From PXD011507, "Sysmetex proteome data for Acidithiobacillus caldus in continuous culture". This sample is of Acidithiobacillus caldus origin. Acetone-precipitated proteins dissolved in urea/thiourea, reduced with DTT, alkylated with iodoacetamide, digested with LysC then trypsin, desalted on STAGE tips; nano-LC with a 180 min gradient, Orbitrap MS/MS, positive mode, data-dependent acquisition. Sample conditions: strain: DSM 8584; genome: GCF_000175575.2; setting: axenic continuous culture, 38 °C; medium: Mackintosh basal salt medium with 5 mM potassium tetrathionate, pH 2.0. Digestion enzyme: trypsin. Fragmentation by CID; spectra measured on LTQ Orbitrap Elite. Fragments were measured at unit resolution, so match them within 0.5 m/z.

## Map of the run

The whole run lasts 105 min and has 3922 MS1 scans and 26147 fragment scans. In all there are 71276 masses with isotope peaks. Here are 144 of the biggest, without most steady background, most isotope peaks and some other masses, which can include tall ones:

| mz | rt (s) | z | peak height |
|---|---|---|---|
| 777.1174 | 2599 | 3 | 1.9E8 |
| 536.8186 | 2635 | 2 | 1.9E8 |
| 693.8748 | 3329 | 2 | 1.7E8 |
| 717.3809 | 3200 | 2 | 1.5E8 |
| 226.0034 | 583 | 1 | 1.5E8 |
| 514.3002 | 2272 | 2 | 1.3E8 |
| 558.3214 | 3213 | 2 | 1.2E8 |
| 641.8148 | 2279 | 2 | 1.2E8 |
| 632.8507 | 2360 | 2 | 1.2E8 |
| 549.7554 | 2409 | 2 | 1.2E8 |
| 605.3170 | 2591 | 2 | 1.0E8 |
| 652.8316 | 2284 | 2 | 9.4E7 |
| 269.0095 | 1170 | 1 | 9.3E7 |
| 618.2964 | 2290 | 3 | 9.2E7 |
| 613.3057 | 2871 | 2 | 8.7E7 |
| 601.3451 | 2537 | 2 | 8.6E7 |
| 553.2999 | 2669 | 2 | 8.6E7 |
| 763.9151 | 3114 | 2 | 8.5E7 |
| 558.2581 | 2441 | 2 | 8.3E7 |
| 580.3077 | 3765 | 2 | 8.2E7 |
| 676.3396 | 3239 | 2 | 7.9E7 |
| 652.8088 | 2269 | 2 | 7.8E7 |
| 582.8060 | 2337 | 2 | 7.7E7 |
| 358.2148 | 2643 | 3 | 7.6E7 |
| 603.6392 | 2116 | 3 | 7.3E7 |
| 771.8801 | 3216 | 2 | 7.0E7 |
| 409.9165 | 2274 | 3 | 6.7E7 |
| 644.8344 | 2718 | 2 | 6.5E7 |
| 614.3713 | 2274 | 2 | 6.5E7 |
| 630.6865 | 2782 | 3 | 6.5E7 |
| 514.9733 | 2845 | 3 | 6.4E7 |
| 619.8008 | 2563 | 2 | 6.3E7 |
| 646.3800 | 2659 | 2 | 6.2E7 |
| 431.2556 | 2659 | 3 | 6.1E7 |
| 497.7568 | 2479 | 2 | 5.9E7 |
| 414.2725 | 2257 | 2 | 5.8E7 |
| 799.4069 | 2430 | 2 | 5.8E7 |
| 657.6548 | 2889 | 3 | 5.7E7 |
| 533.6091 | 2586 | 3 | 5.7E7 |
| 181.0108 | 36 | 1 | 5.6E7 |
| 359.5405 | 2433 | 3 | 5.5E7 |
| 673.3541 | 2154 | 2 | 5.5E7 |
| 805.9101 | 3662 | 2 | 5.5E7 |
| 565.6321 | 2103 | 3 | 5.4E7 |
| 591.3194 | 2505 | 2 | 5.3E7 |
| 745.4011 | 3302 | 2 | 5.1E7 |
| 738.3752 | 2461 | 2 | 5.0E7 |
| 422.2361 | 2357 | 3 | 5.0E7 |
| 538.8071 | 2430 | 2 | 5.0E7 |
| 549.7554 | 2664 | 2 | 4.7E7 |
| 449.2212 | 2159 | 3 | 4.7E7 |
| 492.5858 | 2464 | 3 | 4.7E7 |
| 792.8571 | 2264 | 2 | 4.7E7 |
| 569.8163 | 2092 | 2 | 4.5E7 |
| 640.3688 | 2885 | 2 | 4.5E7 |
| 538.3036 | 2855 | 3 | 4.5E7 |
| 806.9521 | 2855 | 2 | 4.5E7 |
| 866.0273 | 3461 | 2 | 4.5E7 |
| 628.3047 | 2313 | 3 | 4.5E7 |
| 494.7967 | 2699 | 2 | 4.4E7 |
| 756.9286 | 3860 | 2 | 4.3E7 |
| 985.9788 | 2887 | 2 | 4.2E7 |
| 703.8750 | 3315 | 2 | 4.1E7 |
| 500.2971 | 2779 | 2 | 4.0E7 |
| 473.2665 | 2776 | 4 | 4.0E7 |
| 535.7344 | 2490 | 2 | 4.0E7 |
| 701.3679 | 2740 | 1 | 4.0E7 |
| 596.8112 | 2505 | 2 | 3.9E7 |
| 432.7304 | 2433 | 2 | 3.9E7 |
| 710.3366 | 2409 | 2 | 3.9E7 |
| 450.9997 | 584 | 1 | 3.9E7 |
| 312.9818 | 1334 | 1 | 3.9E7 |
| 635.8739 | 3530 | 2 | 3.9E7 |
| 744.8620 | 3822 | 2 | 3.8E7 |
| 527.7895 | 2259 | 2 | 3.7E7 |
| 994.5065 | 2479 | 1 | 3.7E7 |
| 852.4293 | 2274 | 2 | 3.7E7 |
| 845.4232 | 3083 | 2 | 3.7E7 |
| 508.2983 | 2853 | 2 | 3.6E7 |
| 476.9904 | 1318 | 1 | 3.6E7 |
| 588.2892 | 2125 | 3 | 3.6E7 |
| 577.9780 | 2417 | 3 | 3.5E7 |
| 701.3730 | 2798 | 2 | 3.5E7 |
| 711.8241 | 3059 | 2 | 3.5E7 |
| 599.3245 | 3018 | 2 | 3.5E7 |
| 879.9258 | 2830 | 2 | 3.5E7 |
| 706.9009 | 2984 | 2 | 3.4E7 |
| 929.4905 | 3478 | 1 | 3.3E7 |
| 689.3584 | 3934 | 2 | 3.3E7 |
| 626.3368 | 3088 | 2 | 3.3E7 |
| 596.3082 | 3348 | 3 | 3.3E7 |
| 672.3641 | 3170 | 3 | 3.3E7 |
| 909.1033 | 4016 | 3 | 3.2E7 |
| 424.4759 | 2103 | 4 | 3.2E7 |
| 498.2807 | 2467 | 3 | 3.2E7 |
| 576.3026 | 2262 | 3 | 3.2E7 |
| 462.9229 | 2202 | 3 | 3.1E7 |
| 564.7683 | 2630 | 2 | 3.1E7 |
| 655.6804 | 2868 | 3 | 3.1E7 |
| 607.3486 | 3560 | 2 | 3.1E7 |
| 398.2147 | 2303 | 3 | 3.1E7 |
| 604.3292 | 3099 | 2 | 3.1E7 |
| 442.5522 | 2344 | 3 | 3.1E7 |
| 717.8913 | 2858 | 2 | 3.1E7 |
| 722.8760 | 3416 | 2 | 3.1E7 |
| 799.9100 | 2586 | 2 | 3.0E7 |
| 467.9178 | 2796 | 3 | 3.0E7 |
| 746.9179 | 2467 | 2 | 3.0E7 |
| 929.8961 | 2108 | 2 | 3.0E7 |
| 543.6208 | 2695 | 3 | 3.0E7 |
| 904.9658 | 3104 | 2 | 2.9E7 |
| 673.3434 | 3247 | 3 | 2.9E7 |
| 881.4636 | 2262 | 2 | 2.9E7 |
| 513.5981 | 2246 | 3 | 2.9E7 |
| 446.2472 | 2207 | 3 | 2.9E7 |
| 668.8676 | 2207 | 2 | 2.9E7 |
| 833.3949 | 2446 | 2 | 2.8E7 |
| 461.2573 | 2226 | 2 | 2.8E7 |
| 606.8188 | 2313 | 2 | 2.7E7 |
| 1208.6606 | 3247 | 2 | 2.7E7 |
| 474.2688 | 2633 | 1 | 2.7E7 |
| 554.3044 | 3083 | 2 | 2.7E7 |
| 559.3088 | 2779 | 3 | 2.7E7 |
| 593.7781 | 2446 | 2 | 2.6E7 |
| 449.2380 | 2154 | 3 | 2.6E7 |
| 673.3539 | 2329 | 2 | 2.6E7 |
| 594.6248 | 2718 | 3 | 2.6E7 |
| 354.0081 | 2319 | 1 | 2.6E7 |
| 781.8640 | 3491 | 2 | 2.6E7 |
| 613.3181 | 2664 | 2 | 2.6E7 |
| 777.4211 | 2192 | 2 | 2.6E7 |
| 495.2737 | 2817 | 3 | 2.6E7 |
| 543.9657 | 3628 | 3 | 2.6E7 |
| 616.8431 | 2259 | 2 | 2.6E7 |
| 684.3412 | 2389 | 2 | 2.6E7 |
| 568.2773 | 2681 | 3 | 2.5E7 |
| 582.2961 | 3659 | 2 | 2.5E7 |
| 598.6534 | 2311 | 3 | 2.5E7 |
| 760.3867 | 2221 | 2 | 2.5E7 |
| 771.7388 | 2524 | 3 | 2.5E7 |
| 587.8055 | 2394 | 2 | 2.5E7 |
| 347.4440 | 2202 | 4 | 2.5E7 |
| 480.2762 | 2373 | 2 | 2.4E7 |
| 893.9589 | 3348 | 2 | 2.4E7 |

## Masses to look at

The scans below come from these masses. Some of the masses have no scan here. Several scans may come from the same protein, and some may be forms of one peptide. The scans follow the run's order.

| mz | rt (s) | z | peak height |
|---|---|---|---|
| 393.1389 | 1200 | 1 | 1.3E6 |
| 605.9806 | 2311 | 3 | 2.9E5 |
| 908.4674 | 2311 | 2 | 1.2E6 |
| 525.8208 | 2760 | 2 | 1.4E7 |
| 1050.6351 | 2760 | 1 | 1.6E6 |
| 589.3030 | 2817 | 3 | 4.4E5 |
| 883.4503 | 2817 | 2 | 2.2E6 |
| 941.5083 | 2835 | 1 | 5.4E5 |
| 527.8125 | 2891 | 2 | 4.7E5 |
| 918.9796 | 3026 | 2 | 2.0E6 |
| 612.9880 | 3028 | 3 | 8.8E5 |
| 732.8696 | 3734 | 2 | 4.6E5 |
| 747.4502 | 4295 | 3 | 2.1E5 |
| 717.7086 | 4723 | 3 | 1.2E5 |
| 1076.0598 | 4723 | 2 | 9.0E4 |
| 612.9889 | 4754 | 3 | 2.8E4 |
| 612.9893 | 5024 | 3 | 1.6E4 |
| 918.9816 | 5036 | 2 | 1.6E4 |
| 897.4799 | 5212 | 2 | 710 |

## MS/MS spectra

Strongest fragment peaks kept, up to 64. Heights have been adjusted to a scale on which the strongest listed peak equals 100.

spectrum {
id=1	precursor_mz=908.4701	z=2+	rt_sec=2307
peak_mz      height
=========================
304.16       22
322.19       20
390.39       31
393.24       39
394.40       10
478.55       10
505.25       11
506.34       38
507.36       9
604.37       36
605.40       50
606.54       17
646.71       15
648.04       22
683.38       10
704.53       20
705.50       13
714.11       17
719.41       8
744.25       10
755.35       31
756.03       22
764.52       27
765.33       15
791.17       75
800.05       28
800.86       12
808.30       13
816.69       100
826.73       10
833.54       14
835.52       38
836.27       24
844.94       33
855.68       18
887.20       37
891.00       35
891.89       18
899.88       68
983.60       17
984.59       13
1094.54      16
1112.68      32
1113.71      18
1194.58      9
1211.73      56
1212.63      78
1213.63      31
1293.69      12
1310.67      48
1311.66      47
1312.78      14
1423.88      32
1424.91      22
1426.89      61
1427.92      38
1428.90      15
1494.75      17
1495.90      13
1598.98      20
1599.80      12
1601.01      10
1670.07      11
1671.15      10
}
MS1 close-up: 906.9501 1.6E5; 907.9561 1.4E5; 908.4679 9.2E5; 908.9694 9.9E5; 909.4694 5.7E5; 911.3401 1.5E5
Rank 1: AIHAIVVENQDVDTAAK with a sodium ion in place of a proton (+21.982 Da); the site is not settled
ID confidence: probable, 90%
Alternatives: none
Explained peaks:
mz,ion
304.16,b3-H2O
322.19,b3
390.39,y4
393.24,b4
394.40,b4 13C
505.25,y5
506.34,b5
507.36,b5 13C
604.37,y6
605.40,b6
606.54,b6 13C
704.53,b7
714.11,b13²⁺
719.41,y7
764.52,b14²⁺
800.05,b15²⁺
816.69,y15²⁺
835.52,b16²⁺
899.88,parent-H2O²⁺
1094.54,y10-H2O
1112.68,y10
1113.71,y10 13C
1194.58,y11-NH3 or b11-H2O
1211.73,y11
1212.63,b11
1213.63,b11 13C
1293.69,b12-H2O
1310.67,y12
1423.88,y13
1424.91,y13 13C
1494.75,y14
1495.90,y14 13C

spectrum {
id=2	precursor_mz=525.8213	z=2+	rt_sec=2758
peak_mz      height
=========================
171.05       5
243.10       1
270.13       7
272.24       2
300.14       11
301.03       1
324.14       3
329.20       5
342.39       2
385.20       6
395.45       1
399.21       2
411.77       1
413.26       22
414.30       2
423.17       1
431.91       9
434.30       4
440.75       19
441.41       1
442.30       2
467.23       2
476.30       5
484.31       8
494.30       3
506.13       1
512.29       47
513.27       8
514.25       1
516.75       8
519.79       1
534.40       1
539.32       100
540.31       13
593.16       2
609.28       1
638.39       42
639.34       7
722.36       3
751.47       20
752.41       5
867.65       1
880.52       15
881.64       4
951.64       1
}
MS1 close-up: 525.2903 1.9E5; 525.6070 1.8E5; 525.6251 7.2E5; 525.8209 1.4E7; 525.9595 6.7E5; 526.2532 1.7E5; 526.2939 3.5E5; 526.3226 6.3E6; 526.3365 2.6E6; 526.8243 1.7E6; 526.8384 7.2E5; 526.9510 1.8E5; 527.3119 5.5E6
Rank 1: VAEIVPLGPR
ID confidence: secure, 99%
Alternatives: none
Explained peaks:
mz,ion
171.05,b2
270.13,y5²⁺
300.14,b3
329.20,y3
385.20,a4
413.26,b4
414.30,b4 13C
431.91,y8-H2O²⁺
440.75,y8²⁺
442.30,y4
476.30,y9²⁺
484.31,a5
494.30,b5-H2O
512.29,b5
513.27,b5 13C
516.75,parent-H2O²⁺
539.32,y5
540.31,y5 13C
638.39,y6
639.34,y6 13C
722.36,b7
751.47,y7
752.41,y7 13C
880.52,y8
881.64,y8 13C

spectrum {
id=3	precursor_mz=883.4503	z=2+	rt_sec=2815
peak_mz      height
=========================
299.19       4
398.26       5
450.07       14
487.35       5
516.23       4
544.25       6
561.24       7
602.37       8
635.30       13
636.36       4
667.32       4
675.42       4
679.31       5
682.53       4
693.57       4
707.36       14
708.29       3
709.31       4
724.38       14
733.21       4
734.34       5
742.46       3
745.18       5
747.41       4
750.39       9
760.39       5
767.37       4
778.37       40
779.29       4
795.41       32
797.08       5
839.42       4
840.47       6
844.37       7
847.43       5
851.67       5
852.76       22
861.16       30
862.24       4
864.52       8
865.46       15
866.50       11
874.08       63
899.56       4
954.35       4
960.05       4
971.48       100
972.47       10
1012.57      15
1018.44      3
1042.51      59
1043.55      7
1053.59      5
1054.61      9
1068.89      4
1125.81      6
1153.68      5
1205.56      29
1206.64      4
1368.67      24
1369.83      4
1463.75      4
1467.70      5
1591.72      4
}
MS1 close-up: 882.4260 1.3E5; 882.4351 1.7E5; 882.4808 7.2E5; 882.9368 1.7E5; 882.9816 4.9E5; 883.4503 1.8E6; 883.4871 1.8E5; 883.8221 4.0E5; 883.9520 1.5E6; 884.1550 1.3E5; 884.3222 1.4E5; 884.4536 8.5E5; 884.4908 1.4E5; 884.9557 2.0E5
Rank 1: ANIVYYAPNSADALQR
ID confidence: secure, 99%
Alternatives: none
Explained peaks:
mz,ion
299.19,b3
487.35,y4
544.25,b5-NH3
561.24,b5
602.37,y5
707.36,b6-NH3
708.29,b6-NH3 13C
724.38,b6
734.34,y13²⁺
742.46,y7-H2O
760.39,y7
767.37,a7
778.37,b7-NH3
779.29,b7-NH3 13C
795.41,b7
864.52,a8
874.08,parent-H2O²⁺
971.48,y9
972.47,y9 13C
1042.51,y10
1043.55,y10 13C
1205.56,y11
1206.64,y11 13C
1368.67,y12
1369.83,y12 13C
1463.75,b14
1467.70,y13
1591.72,b15

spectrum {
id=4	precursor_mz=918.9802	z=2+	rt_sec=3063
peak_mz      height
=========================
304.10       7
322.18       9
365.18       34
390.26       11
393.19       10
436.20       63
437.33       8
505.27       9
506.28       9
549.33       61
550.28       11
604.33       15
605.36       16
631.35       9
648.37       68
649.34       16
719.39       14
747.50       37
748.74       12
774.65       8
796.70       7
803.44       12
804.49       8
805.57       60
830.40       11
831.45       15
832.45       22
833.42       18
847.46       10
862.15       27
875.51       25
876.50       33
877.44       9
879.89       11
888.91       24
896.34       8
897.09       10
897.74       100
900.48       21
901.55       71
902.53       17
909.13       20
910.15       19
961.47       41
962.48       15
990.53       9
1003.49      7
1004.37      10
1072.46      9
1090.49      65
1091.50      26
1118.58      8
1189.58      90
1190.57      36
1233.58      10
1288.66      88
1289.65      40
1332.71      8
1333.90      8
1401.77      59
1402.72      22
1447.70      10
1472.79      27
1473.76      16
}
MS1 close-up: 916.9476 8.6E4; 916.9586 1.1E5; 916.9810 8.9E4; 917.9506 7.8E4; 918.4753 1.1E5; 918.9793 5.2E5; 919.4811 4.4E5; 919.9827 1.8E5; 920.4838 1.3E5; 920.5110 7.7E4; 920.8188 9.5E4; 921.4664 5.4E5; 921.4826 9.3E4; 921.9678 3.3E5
Relative to scan 1, this peptide measures about 21.02 Da heavier. The peaks in common include that scan's y4, y5, y6 and y7. Moved by the same mass: scan 1's b11 to 1233.58.
Rank 1: [Carbamyl]-AIHAIVVENQDVDTAAK
ID confidence: probable, 85%
Alternatives: none of these - outside chance, 15%
Explained peaks:
mz,ion
365.18,b3
390.26,y4
436.20,b4
437.33,b4 13C
505.27,y5
549.33,b5
550.28,b5 13C
604.33,y6
631.35,b6-NH3
648.37,b6
649.34,b6 13C
719.39,y7
747.50,b7
796.70,y15-H2O²⁺
805.57,y15²⁺
830.40,y8-NH3
847.46,y8
862.15,y16²⁺
876.50,b8
877.44,b8 13C
961.47,y9
962.48,y9 13C
990.53,b9
1072.46,y10-H2O
1090.49,y10
1091.50,y10 13C
1118.58,b10
1189.58,y11
1190.57,y11 13C
1233.58,b11
1288.66,y12
1289.65,y12 13C
1332.71,b12
1333.90,b12 13C
1401.77,y13
1402.72,y13 13C
1447.70,b13
1472.79,y14
1473.76,y14 13C

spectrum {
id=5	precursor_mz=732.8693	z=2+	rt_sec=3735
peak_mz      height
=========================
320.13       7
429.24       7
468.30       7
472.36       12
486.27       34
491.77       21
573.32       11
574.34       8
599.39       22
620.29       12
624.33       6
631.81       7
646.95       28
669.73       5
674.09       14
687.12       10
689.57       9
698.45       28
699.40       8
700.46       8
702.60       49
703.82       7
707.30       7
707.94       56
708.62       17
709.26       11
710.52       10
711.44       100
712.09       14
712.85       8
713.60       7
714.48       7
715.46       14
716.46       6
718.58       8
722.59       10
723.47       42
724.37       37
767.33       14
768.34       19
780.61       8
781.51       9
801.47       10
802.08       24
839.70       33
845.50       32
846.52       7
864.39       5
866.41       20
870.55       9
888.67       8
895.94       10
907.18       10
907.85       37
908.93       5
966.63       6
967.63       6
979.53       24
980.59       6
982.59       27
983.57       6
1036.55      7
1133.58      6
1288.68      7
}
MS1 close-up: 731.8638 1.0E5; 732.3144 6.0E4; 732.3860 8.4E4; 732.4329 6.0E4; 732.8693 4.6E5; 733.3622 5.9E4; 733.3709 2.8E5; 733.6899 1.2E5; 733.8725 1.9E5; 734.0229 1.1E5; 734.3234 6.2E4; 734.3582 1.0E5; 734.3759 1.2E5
Rank 1: [Carbamyl]-EFYHFVLGPQGK
ID confidence: probable, 85%
Alternatives: none of these - outside chance, 15%
Explained peaks:
mz,ion
320.13,b2
429.24,y4
468.30,y5-H2O
486.27,y5
491.77,y9²⁺
573.32,y10²⁺
599.39,y6
620.29,b4
646.95,y11²⁺
698.45,y7
699.40,y7 13C
723.47,parent-H2O²⁺
767.33,b5
845.50,y8
846.52,y8 13C
866.41,b6
979.53,b7
980.59,b7 13C
982.59,y9
983.57,y9 13C
1036.55,b8
1133.58,b9

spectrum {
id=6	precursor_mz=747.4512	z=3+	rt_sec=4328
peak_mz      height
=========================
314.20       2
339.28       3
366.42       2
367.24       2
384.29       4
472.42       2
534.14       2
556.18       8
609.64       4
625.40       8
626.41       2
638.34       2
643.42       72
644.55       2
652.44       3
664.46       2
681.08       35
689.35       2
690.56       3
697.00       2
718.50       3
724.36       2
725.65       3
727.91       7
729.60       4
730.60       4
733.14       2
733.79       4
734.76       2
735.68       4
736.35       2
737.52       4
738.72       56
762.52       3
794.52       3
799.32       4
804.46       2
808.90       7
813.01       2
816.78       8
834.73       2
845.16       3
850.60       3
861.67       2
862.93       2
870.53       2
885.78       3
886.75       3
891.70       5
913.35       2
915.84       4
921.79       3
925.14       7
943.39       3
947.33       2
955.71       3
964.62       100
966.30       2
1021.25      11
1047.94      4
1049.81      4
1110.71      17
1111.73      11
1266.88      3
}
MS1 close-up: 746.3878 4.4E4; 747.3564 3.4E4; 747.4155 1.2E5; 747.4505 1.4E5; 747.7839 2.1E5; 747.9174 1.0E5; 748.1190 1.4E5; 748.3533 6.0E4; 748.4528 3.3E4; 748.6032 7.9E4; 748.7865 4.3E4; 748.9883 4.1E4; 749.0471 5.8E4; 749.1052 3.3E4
Rank 1: SIIPAYLRPAAILVHPGNPLK
ID confidence: probable, 90%
Alternatives: none
Explained peaks:
mz,ion
339.28,y3-H2O
625.40,y6
626.41,y6 13C
643.42,y18³⁺
681.08,y19³⁺
690.56,b13²⁺
762.52,y7
861.67,y8
885.78,b17²⁺
915.84,y17²⁺
1266.88,b12

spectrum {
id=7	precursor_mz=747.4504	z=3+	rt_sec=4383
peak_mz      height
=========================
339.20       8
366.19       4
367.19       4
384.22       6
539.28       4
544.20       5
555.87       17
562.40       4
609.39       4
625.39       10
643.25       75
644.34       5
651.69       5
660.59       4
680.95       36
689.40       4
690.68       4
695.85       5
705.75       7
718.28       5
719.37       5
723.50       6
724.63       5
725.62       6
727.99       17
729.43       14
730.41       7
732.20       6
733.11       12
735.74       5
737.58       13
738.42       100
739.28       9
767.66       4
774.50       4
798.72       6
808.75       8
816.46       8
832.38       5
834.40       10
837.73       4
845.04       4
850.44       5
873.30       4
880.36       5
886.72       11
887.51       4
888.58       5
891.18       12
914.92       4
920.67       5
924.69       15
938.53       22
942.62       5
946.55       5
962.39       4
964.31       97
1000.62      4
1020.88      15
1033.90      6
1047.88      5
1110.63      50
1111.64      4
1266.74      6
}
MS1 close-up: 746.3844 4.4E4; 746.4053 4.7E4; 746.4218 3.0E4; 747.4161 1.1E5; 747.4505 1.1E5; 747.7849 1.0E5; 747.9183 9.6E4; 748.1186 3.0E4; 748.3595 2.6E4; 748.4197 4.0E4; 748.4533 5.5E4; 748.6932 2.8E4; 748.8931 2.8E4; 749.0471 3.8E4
The same precursor as scan 6. Shared peaks include that scan's b12, y6, y18³⁺ and y19³⁺.
Rank 1: SIIPAYLRPAAILVHPGNPLK
ID confidence: secure, 98%
Alternatives: none
Explained peaks:
mz,ion
339.20,y3-H2O
625.39,y6
643.25,y18³⁺
680.95,y19³⁺
798.72,y15²⁺
942.62,b18²⁺
964.31,y18²⁺
1020.88,y19²⁺
1266.74,b12

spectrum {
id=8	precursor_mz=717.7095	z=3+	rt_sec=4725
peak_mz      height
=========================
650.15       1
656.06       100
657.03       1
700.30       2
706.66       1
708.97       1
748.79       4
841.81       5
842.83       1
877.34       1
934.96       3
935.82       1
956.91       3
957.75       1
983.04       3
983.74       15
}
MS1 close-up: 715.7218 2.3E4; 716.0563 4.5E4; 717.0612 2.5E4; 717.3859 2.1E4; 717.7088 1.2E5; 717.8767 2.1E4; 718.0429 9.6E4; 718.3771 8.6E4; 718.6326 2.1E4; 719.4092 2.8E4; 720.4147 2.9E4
Rank 1: DAPDAWIIYNIWQIAHPK
ID confidence: probable, 90%
Alternatives: none
Explained peaks:
mz,ion
656.06,y16³⁺ or b6
748.79,y12²⁺
934.96,y15²⁺
983.04,y16²⁺

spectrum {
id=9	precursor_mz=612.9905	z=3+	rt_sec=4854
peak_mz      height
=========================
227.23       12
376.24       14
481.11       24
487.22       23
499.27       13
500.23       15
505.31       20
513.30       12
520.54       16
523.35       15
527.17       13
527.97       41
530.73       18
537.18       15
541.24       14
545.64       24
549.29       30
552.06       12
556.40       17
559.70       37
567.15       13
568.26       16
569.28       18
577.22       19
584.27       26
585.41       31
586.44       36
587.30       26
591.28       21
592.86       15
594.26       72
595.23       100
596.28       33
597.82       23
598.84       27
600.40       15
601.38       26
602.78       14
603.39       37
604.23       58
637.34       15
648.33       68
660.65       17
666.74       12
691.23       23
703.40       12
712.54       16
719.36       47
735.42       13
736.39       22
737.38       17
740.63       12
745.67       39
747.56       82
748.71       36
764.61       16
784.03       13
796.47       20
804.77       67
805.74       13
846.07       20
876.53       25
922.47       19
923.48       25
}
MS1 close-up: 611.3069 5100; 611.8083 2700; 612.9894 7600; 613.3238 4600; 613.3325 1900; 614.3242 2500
Same neutral mass as scan 4, at another charge, but 30 min later. Recurring here: scan 4's b5, b6, b7, b8, y5, y6 and y7.
Rank 1: [Carbamyl]-AIHAIVVENQDVDTAAK
ID confidence: uncertain, 60%
Alternatives: none of these - uncertain, 40%
Explained peaks:
mz,ion
505.31,y5
549.29,b5
559.70,b10²⁺
595.23,y11²⁺
604.23,y6
648.33,b6
666.74,b12²⁺
719.36,y7
747.56,b7
748.71,b7 13C
846.07,b16²⁺
876.53,b8

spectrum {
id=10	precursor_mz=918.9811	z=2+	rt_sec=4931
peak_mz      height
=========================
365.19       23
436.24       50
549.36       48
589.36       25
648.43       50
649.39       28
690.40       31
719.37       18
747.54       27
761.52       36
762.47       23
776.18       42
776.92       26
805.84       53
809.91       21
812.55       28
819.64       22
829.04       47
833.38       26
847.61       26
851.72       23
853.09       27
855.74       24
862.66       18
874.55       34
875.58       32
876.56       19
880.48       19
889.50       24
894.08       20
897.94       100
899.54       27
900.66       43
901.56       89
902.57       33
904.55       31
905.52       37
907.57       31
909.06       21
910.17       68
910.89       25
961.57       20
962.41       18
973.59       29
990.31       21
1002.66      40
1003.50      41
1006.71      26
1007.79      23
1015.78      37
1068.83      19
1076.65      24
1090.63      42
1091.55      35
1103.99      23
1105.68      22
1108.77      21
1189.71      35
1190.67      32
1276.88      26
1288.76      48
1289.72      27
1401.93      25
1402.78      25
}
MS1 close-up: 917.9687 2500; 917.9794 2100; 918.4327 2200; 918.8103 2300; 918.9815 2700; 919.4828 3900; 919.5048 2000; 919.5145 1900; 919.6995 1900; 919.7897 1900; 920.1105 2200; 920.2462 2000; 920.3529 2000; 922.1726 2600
The same precursor as scan 4, but 31 min later. Recurring here: scan 4's y7, y8, y9, y10, y11, y12, y13 and y15²⁺.
Rank 1: [Carbamyl]-AIHAIVVENQDVDTAAK
ID confidence: probable, 85%
Alternatives: none of these - outside chance, 15%
Explained peaks:
mz,ion
365.19,b3
436.24,b4
549.36,b5
648.43,b6
649.39,b6 13C
719.37,y7
747.54,b7
805.84,y15²⁺
847.61,y8
910.17,parent-H2O²⁺
910.89,parent-NH3²⁺
961.57,y9
973.59,b9-NH3
1090.63,y10
1091.55,y10 13C
1189.71,y11
1190.67,y11 13C
1288.76,y12
1289.72,y12 13C
1401.93,y13
1402.78,y13 13C

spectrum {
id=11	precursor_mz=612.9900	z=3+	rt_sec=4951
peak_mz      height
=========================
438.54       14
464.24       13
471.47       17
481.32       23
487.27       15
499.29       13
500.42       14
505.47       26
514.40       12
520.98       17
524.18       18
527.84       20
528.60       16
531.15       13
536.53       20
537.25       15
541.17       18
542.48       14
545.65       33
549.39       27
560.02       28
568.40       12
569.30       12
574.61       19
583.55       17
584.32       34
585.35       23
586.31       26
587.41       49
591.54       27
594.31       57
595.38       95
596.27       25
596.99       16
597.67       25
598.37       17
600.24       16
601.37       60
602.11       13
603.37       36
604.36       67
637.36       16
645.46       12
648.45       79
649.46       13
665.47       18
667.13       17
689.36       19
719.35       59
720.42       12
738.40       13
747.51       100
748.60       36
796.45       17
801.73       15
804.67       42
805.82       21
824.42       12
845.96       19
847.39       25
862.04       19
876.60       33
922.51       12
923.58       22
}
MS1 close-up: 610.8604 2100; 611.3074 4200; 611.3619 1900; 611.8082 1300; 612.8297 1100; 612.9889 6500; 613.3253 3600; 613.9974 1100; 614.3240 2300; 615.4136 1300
The same neutral mass as scan 10, at another charge and at about the same time. The peaks in common include scan 10's b5, b6, b7, y7 and y8.
Rank 1: [Carbamyl]-AIHAIVVENQDVDTAAK
ID confidence: favoured, 65%
Alternatives: none of these - outside chance, 35%
Explained peaks:
mz,ion
481.32,y9²⁺
545.65,y10²⁺
549.39,b5
560.02,b10²⁺
595.38,y11²⁺
604.36,y6
648.45,b6
649.46,b6 13C
667.13,b12²⁺
719.35,y7
720.42,y7 13C
747.51,b7
748.60,b7 13C
845.96,b16²⁺
847.39,y8
862.04,y16²⁺
876.60,b8

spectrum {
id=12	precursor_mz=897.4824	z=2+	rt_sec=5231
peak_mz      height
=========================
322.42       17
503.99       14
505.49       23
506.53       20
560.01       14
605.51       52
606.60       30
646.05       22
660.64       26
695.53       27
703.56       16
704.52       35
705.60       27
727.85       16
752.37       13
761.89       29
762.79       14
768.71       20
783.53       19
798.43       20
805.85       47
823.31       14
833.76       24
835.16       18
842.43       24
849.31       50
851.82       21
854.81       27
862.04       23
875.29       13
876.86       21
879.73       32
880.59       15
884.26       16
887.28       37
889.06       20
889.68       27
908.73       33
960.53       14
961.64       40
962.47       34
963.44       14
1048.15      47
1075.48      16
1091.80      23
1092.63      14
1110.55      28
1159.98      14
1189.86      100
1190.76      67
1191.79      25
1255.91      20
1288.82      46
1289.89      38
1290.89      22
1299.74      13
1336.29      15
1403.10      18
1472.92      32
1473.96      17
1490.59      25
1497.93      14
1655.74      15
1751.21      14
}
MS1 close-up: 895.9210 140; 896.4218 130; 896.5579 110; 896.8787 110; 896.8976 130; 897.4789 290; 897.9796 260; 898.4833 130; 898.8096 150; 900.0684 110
Against scan 1, this peptide measures about 21.98 Da lighter. The peaks in common include scan 1's b3, b6, b7 and y5. Moved by the same mass, divided by the ion's charge: that scan's y11 to 1189.86, y12 to 1288.82, y14 to 1472.92, y15²⁺ to 805.85.
Rank 1: AIHAIVVENQDVDTAAK
ID confidence: probable, 90%
Alternatives: none
Explained peaks:
mz,ion
322.42,b3
505.49,y5
605.51,b6
704.52,b7
805.85,y15²⁺
833.76,b8
862.04,y16²⁺
961.64,y9
1189.86,y11
1288.82,y12
1472.92,y14
1473.96,y14 13C

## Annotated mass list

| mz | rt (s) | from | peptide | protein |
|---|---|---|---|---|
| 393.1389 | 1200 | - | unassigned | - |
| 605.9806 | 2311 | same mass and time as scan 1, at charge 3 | AIHAIVVENQDVDTAAK and a sodium ion in place of a proton (+21.982 Da), position not fixed by the fragments | fructose-bisphosphate aldolase (A0A1E7YSF6) |
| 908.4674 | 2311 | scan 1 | AIHAIVVENQDVDTAAK with a sodium ion in place of a proton (+21.982 Da); the site is not settled | fructose-bisphosphate aldolase (A0A1E7YSF6) |
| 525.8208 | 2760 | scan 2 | VAEIVPLGPR | ABC transporter substrate-binding protein (A0A1E7YPL4) |
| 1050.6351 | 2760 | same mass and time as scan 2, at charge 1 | VAEIVPLGPR | ABC transporter substrate-binding protein (A0A1E7YPL4) |
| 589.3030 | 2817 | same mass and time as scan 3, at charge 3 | ANIVYYAPNSADALQR | ABC transporter substrate-binding protein (A0A1E7YPL4) |
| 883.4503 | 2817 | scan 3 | ANIVYYAPNSADALQR | ABC transporter substrate-binding protein (A0A1E7YPL4) |
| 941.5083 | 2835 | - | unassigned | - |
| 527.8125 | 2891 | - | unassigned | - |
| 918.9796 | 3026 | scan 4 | [Carbamyl]-AIHAIVVENQDVDTAAK | fructose-bisphosphate aldolase (A0A1E7YSF6) |
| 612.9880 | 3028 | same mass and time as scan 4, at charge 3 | [Carbamyl]-AIHAIVVENQDVDTAAK | fructose-bisphosphate aldolase (A0A1E7YSF6) |
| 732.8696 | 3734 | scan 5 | [Carbamyl]-EFYHFVLGPQGK | ABC transporter substrate-binding protein (A0A1E7YPL4) |
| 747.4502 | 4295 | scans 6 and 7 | SIIPAYLRPAAILVHPGNPLK | ABC transporter substrate-binding protein (A0A1E7YPL4) |
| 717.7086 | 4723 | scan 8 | DAPDAWIIYNIWQIAHPK | ABC transporter substrate-binding protein (A0A1E7YPL4) |
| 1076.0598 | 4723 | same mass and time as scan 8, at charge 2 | DAPDAWIIYNIWQIAHPK | ABC transporter substrate-binding protein (A0A1E7YPL4) |
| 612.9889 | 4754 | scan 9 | [Carbamyl]-AIHAIVVENQDVDTAAK (uncertain) | fructose-bisphosphate aldolase (A0A1E7YSF6), if the peptide is right |
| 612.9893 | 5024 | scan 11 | [Carbamyl]-AIHAIVVENQDVDTAAK (uncertain) | fructose-bisphosphate aldolase (A0A1E7YSF6), if the peptide is right |
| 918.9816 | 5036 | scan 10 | [Carbamyl]-AIHAIVVENQDVDTAAK | fructose-bisphosphate aldolase (A0A1E7YSF6) |
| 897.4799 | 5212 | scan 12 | AIHAIVVENQDVDTAAK | fructose-bisphosphate aldolase (A0A1E7YSF6) |

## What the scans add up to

- Scans 2, 3, 5, 6, 7 and 8: 5 peptides of ABC transporter substrate-binding protein (BAE27_04020, A0A1E7YPL4). These scans cover residues 97-117, 161-176, 181-208 and 231-242 of its 252 residues.